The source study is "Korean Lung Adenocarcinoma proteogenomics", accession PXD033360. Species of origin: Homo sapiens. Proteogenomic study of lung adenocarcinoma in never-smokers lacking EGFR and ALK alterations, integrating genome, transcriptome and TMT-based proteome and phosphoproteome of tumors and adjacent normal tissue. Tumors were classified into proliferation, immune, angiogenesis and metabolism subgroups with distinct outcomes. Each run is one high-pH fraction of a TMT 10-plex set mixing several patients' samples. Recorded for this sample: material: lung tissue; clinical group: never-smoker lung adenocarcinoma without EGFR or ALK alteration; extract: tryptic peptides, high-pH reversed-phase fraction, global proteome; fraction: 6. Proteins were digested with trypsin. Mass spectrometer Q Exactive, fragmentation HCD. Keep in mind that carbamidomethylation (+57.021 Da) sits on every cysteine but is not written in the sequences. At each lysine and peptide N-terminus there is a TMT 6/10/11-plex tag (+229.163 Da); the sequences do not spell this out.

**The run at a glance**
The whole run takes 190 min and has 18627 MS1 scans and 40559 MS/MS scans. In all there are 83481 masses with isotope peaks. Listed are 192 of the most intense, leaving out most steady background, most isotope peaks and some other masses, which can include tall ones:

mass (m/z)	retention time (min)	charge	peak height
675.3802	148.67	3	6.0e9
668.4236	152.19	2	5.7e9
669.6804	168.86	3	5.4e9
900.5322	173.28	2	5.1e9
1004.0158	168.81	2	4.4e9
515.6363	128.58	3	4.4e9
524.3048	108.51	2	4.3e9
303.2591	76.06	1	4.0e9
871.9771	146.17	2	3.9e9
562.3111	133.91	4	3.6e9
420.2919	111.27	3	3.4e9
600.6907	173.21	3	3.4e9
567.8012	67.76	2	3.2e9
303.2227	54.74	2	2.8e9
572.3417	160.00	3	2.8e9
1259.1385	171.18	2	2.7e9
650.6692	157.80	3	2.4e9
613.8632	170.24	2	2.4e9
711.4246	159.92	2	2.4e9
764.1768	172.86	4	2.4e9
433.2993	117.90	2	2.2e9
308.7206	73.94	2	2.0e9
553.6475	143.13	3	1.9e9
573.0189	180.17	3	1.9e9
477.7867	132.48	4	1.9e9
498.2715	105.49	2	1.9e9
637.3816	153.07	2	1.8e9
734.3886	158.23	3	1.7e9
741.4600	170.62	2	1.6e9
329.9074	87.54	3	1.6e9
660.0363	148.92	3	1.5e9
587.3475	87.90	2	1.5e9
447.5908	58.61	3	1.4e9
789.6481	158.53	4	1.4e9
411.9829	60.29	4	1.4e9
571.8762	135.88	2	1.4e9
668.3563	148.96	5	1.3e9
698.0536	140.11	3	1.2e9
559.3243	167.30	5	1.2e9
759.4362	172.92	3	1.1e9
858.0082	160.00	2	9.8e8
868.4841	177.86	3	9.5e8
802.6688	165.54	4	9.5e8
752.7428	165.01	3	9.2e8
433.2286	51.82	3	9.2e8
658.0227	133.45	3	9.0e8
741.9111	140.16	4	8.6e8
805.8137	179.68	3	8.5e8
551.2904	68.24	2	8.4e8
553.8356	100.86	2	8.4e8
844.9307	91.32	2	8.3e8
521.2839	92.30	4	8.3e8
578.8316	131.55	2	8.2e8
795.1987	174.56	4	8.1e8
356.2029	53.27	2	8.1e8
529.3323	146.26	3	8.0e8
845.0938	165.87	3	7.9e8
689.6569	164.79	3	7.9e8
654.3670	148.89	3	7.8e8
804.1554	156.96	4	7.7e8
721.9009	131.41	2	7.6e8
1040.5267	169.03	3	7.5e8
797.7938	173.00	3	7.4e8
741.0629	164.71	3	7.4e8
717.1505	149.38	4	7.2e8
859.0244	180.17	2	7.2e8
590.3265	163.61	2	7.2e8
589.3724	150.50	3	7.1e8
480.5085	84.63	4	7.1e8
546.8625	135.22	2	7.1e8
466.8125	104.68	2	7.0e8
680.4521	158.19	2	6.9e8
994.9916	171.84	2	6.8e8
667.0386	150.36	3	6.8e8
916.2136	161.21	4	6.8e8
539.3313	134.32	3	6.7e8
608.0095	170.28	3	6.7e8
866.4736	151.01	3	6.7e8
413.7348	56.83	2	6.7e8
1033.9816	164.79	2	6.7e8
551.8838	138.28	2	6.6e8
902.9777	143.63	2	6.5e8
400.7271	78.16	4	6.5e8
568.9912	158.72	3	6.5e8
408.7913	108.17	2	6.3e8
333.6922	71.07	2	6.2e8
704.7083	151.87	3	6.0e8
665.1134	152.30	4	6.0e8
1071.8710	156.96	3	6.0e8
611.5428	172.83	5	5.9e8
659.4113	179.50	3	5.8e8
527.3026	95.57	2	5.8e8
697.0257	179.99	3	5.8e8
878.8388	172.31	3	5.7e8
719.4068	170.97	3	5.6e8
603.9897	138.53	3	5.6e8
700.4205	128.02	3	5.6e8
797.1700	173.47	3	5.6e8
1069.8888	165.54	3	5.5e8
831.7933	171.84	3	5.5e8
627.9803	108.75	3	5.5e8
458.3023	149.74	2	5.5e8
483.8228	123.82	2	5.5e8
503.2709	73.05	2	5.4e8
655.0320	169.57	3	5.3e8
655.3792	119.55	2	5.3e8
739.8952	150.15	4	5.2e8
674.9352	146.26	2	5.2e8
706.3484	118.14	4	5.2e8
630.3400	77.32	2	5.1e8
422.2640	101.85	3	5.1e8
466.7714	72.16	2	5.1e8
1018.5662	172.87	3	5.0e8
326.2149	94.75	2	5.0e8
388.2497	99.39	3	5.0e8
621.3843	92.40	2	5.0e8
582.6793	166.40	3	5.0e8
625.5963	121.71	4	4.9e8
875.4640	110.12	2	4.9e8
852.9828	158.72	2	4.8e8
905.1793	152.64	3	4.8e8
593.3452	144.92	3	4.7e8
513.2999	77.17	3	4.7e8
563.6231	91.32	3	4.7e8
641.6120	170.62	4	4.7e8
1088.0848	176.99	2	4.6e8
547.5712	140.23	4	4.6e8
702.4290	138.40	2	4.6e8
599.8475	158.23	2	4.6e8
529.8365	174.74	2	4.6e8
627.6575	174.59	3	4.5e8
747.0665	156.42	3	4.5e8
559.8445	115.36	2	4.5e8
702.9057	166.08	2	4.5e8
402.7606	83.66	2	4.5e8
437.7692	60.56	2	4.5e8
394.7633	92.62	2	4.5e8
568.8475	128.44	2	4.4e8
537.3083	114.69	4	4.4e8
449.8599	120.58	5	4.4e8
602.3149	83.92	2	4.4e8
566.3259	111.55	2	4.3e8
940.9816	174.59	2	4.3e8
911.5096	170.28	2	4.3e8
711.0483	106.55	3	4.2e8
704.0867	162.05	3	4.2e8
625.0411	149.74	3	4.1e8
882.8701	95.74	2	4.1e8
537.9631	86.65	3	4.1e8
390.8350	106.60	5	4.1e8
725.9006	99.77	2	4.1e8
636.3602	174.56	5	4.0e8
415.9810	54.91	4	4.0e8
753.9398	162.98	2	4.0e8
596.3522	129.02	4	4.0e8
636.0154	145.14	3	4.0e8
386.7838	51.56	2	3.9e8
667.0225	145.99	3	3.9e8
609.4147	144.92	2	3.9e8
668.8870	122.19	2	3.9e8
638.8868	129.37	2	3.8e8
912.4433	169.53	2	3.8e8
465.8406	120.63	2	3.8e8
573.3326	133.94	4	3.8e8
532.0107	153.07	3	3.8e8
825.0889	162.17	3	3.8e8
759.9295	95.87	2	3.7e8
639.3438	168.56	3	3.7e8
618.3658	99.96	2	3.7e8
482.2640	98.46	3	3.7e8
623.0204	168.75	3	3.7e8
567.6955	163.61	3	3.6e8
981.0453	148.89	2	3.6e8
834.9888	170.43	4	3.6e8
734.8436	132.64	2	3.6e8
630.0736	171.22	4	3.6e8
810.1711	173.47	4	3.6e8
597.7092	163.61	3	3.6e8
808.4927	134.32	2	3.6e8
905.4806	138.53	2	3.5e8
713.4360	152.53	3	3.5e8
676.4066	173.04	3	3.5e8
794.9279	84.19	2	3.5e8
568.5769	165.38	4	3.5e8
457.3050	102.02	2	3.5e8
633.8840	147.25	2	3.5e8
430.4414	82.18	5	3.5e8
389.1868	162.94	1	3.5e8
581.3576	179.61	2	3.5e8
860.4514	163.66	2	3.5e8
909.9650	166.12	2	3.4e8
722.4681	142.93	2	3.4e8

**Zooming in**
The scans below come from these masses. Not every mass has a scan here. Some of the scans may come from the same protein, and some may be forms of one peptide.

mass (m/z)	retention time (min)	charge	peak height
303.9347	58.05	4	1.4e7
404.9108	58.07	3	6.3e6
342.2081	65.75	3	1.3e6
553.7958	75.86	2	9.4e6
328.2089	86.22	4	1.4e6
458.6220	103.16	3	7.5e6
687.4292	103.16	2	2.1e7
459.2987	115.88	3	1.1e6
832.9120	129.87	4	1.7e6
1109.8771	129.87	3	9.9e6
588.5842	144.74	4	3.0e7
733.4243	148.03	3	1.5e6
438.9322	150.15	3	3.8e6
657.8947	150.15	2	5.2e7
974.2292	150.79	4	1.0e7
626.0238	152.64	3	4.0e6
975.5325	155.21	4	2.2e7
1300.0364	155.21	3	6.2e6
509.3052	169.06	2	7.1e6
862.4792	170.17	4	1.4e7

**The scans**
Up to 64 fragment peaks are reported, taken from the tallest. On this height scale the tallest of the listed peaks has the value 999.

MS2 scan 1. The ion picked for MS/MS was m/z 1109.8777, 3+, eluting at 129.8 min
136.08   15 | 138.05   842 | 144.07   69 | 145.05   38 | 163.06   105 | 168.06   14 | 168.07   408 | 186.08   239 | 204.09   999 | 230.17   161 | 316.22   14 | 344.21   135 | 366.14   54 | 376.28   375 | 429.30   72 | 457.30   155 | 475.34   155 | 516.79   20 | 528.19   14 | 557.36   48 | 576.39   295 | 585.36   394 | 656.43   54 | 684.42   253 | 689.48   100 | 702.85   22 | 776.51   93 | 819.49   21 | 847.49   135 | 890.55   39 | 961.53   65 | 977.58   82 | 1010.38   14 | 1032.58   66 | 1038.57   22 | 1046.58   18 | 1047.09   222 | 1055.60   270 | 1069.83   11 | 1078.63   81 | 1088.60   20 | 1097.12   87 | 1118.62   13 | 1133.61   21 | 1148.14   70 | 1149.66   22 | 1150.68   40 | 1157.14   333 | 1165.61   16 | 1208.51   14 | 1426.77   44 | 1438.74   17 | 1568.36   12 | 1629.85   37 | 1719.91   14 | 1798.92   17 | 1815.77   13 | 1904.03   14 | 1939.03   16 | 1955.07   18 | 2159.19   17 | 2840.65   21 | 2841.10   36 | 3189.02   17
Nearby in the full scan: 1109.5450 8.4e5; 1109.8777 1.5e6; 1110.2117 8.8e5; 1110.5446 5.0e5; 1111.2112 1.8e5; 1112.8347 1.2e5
Best match: NLQVYN(HexNAc2Hex5)ATSNSLTVK picked at isotope +1 (90%)
Protein: Collagen alpha-1(XII) chain (COL12A1, Q99715)
Peak labels:
204.09  HexNAc
138.05  HexNAc fragment
168.07  HexNAc-2H2O
585.36  b3
376.28  y1
1157.14  Y1 2+
576.39  y3
1055.60  Y0 2+
684.42  b4
186.08  HexNAc-H2O
230.17  whole tag
457.30  b2
475.34  y2
847.49  b5
344.21  b1
689.48  y4
776.51  y5
977.58  y7
1078.63  y8
429.30  a2
144.07  HexNAc fragment
1032.58  b7
961.53  b6
656.43  a4
366.14  HexHexNAc
557.36  a3
1426.77  y11
890.55  y6
1149.66  y9
1133.61  b8
819.49  a5
136.08  immonium Y
316.22  a1
528.19  Hex2HexNAc

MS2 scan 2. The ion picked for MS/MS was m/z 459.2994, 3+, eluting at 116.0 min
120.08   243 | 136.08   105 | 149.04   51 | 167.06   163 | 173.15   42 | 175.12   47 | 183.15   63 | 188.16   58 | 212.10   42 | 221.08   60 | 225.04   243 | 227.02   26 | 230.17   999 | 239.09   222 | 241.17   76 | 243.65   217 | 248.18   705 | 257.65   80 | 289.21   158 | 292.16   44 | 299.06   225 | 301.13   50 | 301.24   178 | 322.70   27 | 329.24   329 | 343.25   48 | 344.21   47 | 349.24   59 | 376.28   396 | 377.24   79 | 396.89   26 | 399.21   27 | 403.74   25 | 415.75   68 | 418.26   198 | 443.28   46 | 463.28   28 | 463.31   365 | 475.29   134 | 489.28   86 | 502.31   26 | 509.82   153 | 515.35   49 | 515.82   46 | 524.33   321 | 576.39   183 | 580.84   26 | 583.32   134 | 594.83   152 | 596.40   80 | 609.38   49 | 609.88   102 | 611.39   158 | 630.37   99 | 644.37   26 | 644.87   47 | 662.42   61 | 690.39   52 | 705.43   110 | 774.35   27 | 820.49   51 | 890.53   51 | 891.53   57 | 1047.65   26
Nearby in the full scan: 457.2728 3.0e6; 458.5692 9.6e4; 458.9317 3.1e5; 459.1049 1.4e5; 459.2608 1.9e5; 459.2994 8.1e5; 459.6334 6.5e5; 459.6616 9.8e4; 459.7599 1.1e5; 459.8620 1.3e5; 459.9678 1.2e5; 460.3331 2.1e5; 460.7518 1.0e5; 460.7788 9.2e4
Best match: VPLGTFRK (90%)
Protein: ATPase MORC2 (MORC2, Q9Y6X9)
Peak labels:
230.17  whole tag
376.28  y1
329.24  b1
524.33  y7 2+
120.08  immonium F
301.24  a1
596.40  b4
662.42  y3-NH3
820.49  y5-NH3
515.35  y2-NH3
515.82  y7-NH3 2+
1047.65  y7

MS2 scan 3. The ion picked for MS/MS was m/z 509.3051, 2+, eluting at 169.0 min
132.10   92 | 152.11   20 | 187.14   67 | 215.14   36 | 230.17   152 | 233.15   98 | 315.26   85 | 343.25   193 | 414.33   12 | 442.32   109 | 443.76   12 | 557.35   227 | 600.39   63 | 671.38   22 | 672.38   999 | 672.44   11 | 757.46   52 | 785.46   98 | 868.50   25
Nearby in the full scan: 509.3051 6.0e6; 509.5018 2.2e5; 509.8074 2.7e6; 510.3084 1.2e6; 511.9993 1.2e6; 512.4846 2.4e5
Best match: IVDDLTI (99%)
Protein: Collagen alpha-1(XII) chain (COL12A1, Q99715)
Peak labels:
672.38  b4
557.35  b3
343.25  b1
230.17  whole tag
442.32  b2
785.46  b5
233.15  y2
132.10  y1
315.26  a1
757.46  a5
215.14  y2-H2O
868.50  b6-H2O
414.33  a2

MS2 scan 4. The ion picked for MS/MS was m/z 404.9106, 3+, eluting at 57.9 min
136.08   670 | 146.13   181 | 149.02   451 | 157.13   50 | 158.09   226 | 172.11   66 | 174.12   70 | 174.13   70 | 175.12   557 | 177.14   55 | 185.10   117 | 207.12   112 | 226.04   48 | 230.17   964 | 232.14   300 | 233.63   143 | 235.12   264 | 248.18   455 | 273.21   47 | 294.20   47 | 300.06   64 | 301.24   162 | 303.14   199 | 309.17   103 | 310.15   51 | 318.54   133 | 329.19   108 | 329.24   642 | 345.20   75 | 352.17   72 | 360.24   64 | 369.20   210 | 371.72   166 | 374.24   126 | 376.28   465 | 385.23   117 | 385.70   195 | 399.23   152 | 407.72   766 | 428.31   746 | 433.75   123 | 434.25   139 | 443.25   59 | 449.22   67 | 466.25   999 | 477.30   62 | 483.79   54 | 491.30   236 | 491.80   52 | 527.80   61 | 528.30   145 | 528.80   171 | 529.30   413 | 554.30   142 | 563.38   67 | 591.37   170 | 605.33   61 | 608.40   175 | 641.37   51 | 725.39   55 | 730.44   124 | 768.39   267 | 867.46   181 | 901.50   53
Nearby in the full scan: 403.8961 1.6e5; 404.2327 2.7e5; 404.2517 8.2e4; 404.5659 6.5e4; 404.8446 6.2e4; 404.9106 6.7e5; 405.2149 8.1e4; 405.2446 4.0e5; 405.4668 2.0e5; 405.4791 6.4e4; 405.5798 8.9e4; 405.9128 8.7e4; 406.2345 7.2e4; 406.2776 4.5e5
Best match: VVYRPHGR (99%)
Protein: Collagen alpha-1(XII) chain (COL12A1, Q99715)
Peak labels:
466.25  y4
230.17  whole tag
428.31  b2
136.08  immonium Y
329.24  b1
175.12  y1
232.14  y2
768.39  y6-NH3
235.12  internal PH
158.09  y1-NH3
369.20  y3
867.46  y7-NH3
591.37  b3
301.24  a1
399.23  p-NH3 3+
233.63  y4 2+
374.24  b4 2+
730.44  b4-NH3
185.10  y3 2+
207.12  internal PH-CO
352.17  y3-NH3
563.38  a3
449.22  y4-NH3
605.33  y5-NH3

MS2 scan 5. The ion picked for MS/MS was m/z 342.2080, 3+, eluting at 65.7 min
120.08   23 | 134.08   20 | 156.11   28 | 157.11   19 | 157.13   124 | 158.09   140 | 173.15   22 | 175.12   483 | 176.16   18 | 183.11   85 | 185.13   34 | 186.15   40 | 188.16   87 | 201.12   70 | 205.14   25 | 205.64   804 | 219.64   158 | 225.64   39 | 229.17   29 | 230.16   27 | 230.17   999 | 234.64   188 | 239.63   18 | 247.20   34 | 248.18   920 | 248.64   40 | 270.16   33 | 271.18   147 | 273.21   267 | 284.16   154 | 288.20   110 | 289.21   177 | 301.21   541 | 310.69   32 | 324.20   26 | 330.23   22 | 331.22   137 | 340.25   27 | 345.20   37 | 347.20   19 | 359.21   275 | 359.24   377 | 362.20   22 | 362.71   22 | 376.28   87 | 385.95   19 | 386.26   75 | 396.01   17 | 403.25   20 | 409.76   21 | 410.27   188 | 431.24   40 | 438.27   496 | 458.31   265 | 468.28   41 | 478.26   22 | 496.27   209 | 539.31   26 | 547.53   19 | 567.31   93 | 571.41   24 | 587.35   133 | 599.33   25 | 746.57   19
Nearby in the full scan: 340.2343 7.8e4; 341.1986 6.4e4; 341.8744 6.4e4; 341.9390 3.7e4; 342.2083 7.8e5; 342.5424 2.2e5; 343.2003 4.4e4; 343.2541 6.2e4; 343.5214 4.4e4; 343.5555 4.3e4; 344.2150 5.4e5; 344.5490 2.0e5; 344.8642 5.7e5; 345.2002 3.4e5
Best match: AHEVALR (99%)
Protein: Uncharacterized protein C15orf61 (C15orf61, A6NNL5)
Peak labels:
230.17  whole tag
301.21  b1
438.27  b2
175.12  y1
359.24  y3
273.21  a1
458.31  y4
410.27  a2
219.64  b2 2+
284.16  b3 2+
271.18  y2-NH3
158.09  y1-NH3
587.35  y5
157.13  internal AL-CO
288.20  y2
567.31  b3
185.13  internal AL
539.31  a3
362.71  y6 2+
157.11  y1-H2O

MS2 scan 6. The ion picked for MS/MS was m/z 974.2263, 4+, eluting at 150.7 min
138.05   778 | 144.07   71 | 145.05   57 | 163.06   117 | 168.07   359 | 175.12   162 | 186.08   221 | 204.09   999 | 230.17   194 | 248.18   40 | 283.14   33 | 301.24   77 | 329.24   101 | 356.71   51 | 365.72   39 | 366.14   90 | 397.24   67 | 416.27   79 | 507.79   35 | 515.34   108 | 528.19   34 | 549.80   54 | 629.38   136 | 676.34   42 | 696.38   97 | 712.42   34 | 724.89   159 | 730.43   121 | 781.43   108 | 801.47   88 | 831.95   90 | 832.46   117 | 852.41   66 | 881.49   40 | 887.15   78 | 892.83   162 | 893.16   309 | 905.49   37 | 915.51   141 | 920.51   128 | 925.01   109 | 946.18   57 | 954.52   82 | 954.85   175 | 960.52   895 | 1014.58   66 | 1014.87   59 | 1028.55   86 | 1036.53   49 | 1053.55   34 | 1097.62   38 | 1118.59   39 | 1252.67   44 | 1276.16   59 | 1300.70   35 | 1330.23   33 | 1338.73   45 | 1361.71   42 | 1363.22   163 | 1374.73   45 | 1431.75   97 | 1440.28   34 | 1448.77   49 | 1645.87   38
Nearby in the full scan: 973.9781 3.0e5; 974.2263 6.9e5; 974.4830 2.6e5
Best match: VSVNTAN(HexNAc2Hex5)VTLGPQLMEVTVYRR picked at isotope +1 (90%)
Protein: Transmembrane glycoprotein NMB (GPNMB, Q14956)
Peak labels:
204.09  HexNAc
960.52  Y1 3+
138.05  HexNAc fragment
168.07  HexNAc-2H2O
893.16  Y0 3+ M+1
186.08  HexNAc-H2O
230.17  whole tag
175.12  y1
892.83  Y0 3+
724.89  y12 2+
915.51  b7
629.38  b4
730.43  b5
832.46  y14 2+ M+1
781.43  y13 2+
515.34  b3
329.24  b1
696.38  y11 2+
1431.75  y12-NH3
831.95  y14 2+
366.14  HexHexNAc
801.47  b6
416.27  b2
301.24  a1
144.07  HexNAc fragment
397.24  y6 2+
1014.58  b8
1036.53  y8-NH3
1448.77  y12
1338.73  Y0 2+
1374.73  y11-NH3
881.49  y15 2+
1097.62  b9-H2O
1645.87  y14-NH3
905.49  y7-NH3
1440.28  Y1 2+
712.42  b5-H2O
528.19  Hex2HexNAc
1053.55  y8
283.14  internal GPQ

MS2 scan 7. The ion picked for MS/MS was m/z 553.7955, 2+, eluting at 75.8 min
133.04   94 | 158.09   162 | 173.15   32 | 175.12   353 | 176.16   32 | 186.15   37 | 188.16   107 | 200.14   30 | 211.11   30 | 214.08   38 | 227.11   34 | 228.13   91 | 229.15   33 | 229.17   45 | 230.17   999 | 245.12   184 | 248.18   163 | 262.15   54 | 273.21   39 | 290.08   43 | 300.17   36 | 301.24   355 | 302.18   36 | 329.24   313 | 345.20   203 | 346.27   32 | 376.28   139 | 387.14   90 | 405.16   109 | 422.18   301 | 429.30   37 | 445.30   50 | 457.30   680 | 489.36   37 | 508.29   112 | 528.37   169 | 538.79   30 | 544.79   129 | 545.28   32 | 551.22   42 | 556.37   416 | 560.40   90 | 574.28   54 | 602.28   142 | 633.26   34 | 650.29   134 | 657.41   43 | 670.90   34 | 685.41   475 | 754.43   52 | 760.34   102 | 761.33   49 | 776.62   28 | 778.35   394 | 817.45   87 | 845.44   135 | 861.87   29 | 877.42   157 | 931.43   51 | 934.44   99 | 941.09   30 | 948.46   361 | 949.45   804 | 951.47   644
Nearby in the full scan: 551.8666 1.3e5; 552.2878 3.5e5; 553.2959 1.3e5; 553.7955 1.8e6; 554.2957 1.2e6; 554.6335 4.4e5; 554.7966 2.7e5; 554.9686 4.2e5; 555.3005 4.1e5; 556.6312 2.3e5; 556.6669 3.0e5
Best match: VQVECSR (99%)
Protein: Collagen alpha-1(XII) chain (COL12A1, Q99715)
Peak labels:
230.17  whole tag
457.30  b2
685.41  b4
556.37  b3
778.35  y6
301.24  a1
175.12  y1
329.24  b1
422.18  y3
245.12  y2-NH3
528.37  a3
158.09  y1-NH3
845.44  b5
650.29  y5
544.79  p-H2O 2+
405.16  y3-NH3
760.34  y6-H2O
133.04  immonium C(cam)
228.13  internal QV
817.45  a5
262.15  y2
761.33  y6-NH3
657.41  a4
290.08  internal EC
551.22  y4
429.30  a2
633.26  y5-NH3
545.28  p-NH3 2+
200.14  internal QV-CO

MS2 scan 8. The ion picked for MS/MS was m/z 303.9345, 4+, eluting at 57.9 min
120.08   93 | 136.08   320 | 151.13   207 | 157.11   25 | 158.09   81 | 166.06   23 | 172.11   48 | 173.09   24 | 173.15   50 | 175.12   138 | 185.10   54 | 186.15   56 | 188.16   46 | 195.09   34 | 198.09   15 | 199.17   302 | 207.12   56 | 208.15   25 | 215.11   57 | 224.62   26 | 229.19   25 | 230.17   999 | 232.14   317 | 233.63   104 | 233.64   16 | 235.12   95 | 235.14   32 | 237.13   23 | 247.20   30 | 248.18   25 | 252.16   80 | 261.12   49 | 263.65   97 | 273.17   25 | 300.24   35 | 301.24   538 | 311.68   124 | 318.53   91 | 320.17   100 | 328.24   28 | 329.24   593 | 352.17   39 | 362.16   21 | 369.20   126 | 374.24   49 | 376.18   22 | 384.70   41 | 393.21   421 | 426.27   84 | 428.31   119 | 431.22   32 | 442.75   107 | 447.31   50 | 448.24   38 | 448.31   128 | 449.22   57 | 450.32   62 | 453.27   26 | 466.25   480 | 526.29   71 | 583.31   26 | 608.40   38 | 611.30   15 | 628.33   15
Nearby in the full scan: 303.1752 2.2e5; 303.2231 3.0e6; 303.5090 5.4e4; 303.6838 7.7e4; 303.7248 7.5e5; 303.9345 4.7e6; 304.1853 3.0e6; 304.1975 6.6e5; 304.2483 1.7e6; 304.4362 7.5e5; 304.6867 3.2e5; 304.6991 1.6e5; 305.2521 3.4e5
The same neutral mass as scan 4, in a different charge state and at about the same time. Recurring here: scan 4's b2, b4 2+, y1, y2, y3, y3 2+, y4 and y4 2+.
Best match: VVYRPHGR (99%)
Protein: Collagen alpha-1(XII) chain (COL12A1, Q99715)
Peak labels:
230.17  whole tag
329.24  b1
301.24  a1
466.25  y4
393.21  y6 2+
136.08  immonium Y
232.14  y2
175.12  y1
369.20  y3
311.68  y5 2+
428.31  b2
442.75  y7 2+
233.63  y4 2+
320.17  internal YR
235.12  internal PH
158.09  y1-NH3
215.11  y2-NH3
449.22  y4-NH3
207.12  internal PH-CO
185.10  y3 2+
374.24  b4 2+
384.70  y6-NH3 2+
352.17  y3-NH3
448.24  y4-H2O
195.09  internal HG
157.11  y1-H2O

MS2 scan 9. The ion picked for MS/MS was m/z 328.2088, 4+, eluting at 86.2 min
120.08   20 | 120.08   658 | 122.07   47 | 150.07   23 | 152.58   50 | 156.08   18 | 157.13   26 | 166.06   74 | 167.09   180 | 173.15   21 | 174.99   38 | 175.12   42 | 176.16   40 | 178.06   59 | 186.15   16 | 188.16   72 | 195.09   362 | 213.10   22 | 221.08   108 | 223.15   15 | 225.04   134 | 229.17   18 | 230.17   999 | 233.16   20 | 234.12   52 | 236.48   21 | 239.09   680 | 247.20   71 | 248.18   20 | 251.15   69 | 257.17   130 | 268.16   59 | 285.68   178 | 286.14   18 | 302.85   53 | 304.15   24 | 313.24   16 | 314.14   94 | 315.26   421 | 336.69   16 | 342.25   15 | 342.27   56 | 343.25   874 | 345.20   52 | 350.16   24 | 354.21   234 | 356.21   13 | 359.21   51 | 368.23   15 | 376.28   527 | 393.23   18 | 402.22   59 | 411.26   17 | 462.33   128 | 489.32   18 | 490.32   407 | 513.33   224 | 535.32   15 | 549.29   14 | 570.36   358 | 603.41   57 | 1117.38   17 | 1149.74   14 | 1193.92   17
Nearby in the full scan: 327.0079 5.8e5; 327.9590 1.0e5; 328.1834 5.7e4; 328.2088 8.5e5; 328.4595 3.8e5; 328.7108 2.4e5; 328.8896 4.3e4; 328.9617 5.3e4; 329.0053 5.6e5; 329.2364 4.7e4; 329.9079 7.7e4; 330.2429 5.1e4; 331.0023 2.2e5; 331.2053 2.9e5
Best match: IFIHGHK (99%)
Protein: ATPase MORC2 (MORC2, Q9Y6X9)
Peak labels:
230.17  whole tag
343.25  b1
120.08  immonium F
376.28  y1
315.26  a1
490.32  b2
195.09  internal HG
570.36  y3
354.21  y4 2+
513.33  y2
167.09  internal HG-CO
285.68  y3 2+
257.17  y2 2+
462.33  a2
251.15  internal IH
603.41  b3
236.48  y4 3+
223.15  internal IH-CO

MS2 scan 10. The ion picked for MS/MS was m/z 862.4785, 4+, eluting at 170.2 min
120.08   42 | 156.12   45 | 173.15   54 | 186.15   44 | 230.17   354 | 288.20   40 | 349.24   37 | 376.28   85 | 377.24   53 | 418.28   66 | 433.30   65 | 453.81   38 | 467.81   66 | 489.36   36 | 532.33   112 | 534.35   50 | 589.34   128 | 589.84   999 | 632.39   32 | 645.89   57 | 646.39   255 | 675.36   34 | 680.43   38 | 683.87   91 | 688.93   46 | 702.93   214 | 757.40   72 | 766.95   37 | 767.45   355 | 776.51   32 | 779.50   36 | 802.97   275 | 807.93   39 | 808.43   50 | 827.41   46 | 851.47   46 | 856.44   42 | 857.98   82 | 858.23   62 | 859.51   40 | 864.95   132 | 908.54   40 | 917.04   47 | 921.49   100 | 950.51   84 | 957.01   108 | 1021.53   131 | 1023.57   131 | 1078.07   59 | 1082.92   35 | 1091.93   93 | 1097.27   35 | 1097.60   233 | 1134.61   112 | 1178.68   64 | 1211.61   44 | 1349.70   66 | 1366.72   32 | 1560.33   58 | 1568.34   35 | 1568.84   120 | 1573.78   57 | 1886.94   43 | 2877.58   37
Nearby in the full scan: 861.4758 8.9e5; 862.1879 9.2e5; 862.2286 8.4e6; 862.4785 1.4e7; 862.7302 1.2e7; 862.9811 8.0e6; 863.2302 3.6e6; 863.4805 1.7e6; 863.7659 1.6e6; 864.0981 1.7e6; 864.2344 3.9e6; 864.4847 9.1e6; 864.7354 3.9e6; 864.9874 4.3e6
Best match: FTKVEDIIEAINTFPYRGGSTNTGK picked at isotope +1 (99%)
Protein: Collagen alpha-1(XII) chain (COL12A1, Q99715)
Peak labels:
589.84  b6 2+
767.45  b9 2+
230.17  whole tag
802.97  b10 2+
646.39  b7 2+
702.93  b8 2+
864.95  y14 2+
1021.53  y17 2+
532.33  b5 2+
1134.61  y19 2+
957.01  y16 2+
921.49  y15 2+
683.87  y11 2+
376.28  y1
950.51  y8
857.98  p-NH3 4+
757.40  y12 2+
418.28  b3 2+
1349.70  y11-NH3
467.81  b4 2+
433.30  y2
1178.68  b6
858.23  p-NH3 4+ M+1
1078.07  y18 2+
377.24  b1
534.35  y3
808.43  y13 2+ M+1
120.08  immonium F
856.44  y14-NH3 2+
859.51  b11 2+
807.93  y13 2+
349.24  a1
675.36  y11-NH3 2+
1366.72  y11

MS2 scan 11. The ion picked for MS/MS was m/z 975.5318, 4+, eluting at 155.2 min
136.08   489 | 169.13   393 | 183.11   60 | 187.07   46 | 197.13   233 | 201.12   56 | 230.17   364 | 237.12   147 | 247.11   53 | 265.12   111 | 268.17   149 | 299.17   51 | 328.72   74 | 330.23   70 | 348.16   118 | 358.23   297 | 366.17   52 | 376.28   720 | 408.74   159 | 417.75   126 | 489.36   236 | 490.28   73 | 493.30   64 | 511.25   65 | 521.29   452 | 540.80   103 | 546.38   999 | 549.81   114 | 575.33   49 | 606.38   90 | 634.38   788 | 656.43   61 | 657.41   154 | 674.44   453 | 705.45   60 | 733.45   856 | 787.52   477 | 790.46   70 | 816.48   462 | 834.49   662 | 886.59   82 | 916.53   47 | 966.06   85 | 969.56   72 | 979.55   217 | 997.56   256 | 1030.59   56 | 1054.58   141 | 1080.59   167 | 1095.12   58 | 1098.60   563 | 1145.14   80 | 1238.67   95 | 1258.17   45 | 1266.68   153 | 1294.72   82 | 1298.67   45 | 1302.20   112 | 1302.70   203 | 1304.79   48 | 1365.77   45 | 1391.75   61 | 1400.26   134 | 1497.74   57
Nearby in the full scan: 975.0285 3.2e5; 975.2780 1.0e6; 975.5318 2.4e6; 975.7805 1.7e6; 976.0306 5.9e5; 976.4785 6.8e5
Best match: QYLVTYTPVAGGETQEVTVRGDTTNTVLQGLK picked at isotope +2 (99%)
Protein: Collagen alpha-1(XII) chain (COL12A1, Q99715)
Peak labels:
546.38  y3
733.45  b4
634.38  b3
376.28  y1
834.49  b5
1098.60  b7
136.08  immonium Y
787.52  y5
674.44  y4
521.29  b2
169.13  internal PV-CO
230.17  whole tag
358.23  b1
997.56  b6
489.36  y2
197.13  internal PV
979.55  b6-H2O
1302.70  y23 2+ M+1
1080.59  b7-H2O
657.41  y4-NH3
1266.68  y22 2+
268.17  internal PVA
237.12  internal TY-CO
1400.26  y25 2+
348.16  internal TYT-H2O
1302.20  y23 2+
265.12  internal TY
606.38  a3
966.06  y16 2+
886.59  y6
1294.72  b9
1145.14  y19 2+
969.56  a6
330.23  a1
511.25  internal PVAGGE
493.30  a2
1391.75  y25-NH3 2+
656.43  y4-H2O
705.45  a4
183.11  internal VT-H2O
1497.74  b26-NH3 2+
1030.59  y17 2+
201.12  internal VT
247.11  internal TY-H2O
366.17  internal TYT
299.17  internal LQG
916.53  y15 2+
187.07  internal GE
1365.77  b10
1258.17  y22-NH3 2+

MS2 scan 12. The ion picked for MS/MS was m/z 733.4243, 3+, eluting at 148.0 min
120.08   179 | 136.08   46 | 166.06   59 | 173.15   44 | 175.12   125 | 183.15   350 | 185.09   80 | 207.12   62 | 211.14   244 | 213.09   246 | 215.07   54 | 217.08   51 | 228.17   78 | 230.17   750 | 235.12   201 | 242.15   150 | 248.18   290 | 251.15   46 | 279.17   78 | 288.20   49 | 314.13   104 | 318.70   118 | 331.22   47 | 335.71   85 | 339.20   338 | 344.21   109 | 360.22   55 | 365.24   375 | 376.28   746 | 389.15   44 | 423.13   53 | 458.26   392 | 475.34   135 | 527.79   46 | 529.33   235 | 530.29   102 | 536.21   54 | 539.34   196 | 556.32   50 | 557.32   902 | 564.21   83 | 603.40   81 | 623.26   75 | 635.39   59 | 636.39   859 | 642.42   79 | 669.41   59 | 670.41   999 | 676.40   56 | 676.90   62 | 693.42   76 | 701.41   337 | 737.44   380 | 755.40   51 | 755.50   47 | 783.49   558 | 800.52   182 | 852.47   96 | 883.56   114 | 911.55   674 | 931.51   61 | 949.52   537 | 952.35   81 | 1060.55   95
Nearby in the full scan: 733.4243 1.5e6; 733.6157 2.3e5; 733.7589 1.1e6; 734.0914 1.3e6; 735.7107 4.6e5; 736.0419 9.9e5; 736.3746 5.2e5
Best match: NNVILQPLQPDTPYK (99%)
Protein: Collagen alpha-1(XII) chain (COL12A1, Q99715)
Peak labels:
670.41  b4
557.32  b3
636.39  y3
230.17  whole tag
376.28  y1
911.55  b6
783.49  b5
949.52  y6
458.26  b2
737.44  y4
183.15  internal PL-CO
339.20  internal LQP
213.09  internal PD
211.14  internal PL
529.33  a3
539.34  y2
242.15  internal LQ
318.70  y3 2+
883.56  a6
344.21  b1
314.13  internal PDT
530.29  y7-H2O 2+
852.47  y5
1060.55  y7-NH3
185.09  internal PD-CO
642.42  a4
931.51  y6-H2O
360.22  y4-H2O 2+
217.08  internal DT
755.50  a5
136.08  immonium Y

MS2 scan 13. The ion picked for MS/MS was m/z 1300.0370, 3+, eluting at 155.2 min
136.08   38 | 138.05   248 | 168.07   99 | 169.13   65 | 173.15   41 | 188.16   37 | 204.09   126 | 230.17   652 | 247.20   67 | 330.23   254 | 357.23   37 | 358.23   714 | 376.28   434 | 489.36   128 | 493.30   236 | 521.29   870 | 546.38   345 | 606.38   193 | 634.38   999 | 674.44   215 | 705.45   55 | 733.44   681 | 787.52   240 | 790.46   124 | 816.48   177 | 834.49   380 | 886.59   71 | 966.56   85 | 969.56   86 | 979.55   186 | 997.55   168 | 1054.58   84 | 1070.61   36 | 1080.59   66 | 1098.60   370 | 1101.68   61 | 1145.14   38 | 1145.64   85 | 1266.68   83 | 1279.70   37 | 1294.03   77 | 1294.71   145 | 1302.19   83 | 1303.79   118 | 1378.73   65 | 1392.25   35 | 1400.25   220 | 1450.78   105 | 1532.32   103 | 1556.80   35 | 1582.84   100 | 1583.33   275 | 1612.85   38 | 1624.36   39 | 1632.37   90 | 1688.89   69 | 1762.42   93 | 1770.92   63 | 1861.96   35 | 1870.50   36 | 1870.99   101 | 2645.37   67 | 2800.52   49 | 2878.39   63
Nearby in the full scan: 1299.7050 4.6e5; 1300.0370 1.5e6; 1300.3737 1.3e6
Best match: QYLVTYTPVAGGETQEVTVRGDTTNTVLQGLK picked at isotope +1 (98%)
Protein: Collagen alpha-1(XII) chain (COL12A1, Q99715)
Peak labels:
634.38  b3
521.29  b2
358.23  b1
733.44  b4
230.17  whole tag
376.28  y1
834.49  b5
1098.60  b7
546.38  y3
1583.33  y28 2+ M+1
330.23  a1
787.52  y5
493.30  a2
1400.25  y25 2+
674.44  y4
606.38  a3
979.55  b6-H2O
997.55  b6
489.36  y2
1303.79  y10
1450.78  y26 2+
1532.32  y27 2+
1582.84  y28 2+
1632.37  y29 2+
969.56  a6
1145.64  y19 2+ M+1
1266.68  y22 2+
1302.19  y23 2+
1294.03  p-NH3 3+
886.59  y6
1080.59  b7-H2O
1101.68  y8
705.45  a4
136.08  immonium Y
1145.14  y19 2+
357.23  internal TVR
1070.61  a7

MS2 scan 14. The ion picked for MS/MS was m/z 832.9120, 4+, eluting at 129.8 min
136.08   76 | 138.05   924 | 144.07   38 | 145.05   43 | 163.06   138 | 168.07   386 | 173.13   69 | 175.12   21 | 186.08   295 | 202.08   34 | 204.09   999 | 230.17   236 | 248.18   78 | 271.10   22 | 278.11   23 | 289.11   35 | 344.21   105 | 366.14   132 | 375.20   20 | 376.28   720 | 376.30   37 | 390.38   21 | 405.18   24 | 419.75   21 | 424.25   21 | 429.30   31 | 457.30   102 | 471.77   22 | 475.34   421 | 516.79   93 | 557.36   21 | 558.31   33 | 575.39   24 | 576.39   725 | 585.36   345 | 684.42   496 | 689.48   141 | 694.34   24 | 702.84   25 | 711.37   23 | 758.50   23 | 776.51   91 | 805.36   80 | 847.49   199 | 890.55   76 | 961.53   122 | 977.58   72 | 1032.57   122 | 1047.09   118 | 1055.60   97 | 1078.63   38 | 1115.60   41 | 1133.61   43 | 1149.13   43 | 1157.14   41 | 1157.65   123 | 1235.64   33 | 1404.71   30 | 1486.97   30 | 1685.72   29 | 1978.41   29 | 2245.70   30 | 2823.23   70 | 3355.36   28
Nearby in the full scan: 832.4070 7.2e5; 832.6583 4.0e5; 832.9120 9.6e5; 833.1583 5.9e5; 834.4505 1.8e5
Best match: NLQVYN(HexNAc2Hex5)ATSNSLTVK picked at isotope +2 (90%)
Protein: Collagen alpha-1(XII) chain (COL12A1, Q99715)
Peak labels:
204.09  HexNAc
138.05  HexNAc fragment
576.39  y3
376.28  y1
684.42  b4
475.34  y2
168.07  HexNAc-2H2O
585.36  b3
186.08  HexNAc-H2O
230.17  whole tag
847.49  b5
689.48  y4
366.14  HexHexNAc
961.53  b6
1032.57  b7
344.21  b1
457.30  b2
1055.60  Y0 2+
776.51  y5
136.08  immonium Y
890.55  y6
977.58  y7
1133.61  b8
1157.14  Y1 2+
1115.60  b8-H2O
1078.63  y8
144.07  HexNAc fragment
289.11  internal SNS
202.08  internal SN
429.30  a2
278.11  internal YN
758.50  y5-H2O
271.10  internal SNS-H2O
557.36  a3

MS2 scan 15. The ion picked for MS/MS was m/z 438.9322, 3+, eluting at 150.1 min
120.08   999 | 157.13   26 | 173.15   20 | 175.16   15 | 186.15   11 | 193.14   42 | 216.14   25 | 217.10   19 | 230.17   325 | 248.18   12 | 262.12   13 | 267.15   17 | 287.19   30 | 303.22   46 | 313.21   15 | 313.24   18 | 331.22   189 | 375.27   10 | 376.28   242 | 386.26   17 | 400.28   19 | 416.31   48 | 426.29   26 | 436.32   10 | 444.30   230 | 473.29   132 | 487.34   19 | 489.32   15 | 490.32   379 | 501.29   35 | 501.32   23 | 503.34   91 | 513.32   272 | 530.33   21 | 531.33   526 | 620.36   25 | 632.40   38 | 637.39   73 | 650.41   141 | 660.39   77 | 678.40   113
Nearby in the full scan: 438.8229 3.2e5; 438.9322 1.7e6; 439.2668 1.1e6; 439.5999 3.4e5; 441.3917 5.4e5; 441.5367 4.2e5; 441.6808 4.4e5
Best match: TLSFFNK (99%)
Protein: Collagen alpha-1(XII) chain (COL12A1, Q99715)
Peak labels:
120.08  immonium F
531.33  b3
490.32  y2
230.17  whole tag
513.32  b3-H2O
376.28  y1
444.30  b2
331.22  b1
650.41  a4
473.29  y2-NH3
678.40  b4
503.34  a3
660.39  b4-H2O
637.39  y3
416.31  a2
303.22  a1
426.29  b2-H2O
620.36  y3-NH3
262.12  internal FN

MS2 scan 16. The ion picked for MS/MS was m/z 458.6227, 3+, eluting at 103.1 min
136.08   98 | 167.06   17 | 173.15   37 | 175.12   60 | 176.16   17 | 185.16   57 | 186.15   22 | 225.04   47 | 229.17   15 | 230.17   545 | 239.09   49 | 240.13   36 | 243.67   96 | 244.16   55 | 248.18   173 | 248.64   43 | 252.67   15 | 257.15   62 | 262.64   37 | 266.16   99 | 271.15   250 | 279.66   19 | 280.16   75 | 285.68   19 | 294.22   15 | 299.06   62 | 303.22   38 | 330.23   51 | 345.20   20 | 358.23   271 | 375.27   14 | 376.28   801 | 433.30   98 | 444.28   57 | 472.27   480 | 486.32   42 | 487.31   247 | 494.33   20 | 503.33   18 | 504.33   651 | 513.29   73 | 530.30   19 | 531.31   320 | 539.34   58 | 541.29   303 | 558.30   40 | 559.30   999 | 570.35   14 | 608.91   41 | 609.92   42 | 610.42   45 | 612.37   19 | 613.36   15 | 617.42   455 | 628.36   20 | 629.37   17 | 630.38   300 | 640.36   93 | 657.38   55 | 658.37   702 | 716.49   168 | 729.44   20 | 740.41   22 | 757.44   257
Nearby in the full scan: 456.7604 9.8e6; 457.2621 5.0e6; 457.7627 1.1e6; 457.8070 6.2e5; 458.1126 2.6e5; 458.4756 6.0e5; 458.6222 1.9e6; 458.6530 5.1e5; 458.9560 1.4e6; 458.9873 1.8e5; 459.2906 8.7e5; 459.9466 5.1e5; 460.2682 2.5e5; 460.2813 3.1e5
Best match: QNSVVLQK (99%)
Protein: Collagen alpha-1(XII) chain (COL12A1, Q99715)
Peak labels:
559.30  b3
376.28  y1
658.37  b4
504.33  y2
230.17  whole tag
472.27  b2
617.42  y3
531.31  a3
541.29  b3-H2O
630.38  a4
358.23  b1
757.44  b5
487.31  y2-NH3
716.49  y4
640.36  b4-H2O
444.28  a2
244.16  y2-NH3 2+
330.23  a1
486.32  y2-H2O
740.41  b5-NH3
729.44  a5
252.67  y2 2+

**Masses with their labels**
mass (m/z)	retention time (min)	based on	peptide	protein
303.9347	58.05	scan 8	VVYRPHGR	COL12A1
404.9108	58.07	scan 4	VVYRPHGR	COL12A1
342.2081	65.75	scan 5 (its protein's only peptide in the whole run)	AHEVALR	C15orf61 (rests on one peptide)
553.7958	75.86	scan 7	VQVECSR	COL12A1
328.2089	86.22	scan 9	IFIHGHK	MORC2
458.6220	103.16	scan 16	QNSVVLQK	COL12A1
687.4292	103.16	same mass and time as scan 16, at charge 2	QNSVVLQK	COL12A1
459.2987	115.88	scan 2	VPLGTFRK	MORC2
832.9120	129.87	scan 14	NLQVYN(HexNAc2Hex5)ATSNSLTVK picked at isotope +2	COL12A1
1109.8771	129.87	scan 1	NLQVYN(HexNAc2Hex5)ATSNSLTVK picked at isotope +1	COL12A1
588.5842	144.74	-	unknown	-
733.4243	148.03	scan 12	NNVILQPLQPDTPYK	COL12A1
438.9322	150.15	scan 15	TLSFFNK	COL12A1
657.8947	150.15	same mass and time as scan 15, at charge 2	TLSFFNK	COL12A1
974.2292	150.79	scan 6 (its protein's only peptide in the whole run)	VSVNTAN(HexNAc2Hex5)VTLGPQLMEVTVYRR picked at isotope +1	GPNMB (rests on one peptide)
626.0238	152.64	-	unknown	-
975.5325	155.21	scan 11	QYLVTYTPVAGGETQEVTVRGDTTNTVLQGLK picked at isotope +2	COL12A1
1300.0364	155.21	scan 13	QYLVTYTPVAGGETQEVTVRGDTTNTVLQGLK picked at isotope +1	COL12A1
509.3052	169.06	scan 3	IVDDLTI	COL12A1
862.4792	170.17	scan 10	FTKVEDIIEAINTFPYRGGSTNTGK picked at isotope +1	COL12A1

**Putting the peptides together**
- Scans 1, 3, 4, 7, 8, 10, 11, 12, 13, 14, 15 and 16: 9 peptides of Collagen alpha-1(XII) chain (COL12A1, Q99715). These scans cover residues 427-433, 497-521, 843-874, 1028-1035, 1367-1373, 1758-1772, 1805-1812, 2078-2092 and 2618-2624 of its 3063 residues.
- Scans 2 and 9: 2 peptides of ATPase MORC2 (MORC2, Q9Y6X9). These scans cover residues 255-261 and 545-552 of its 1032 residues.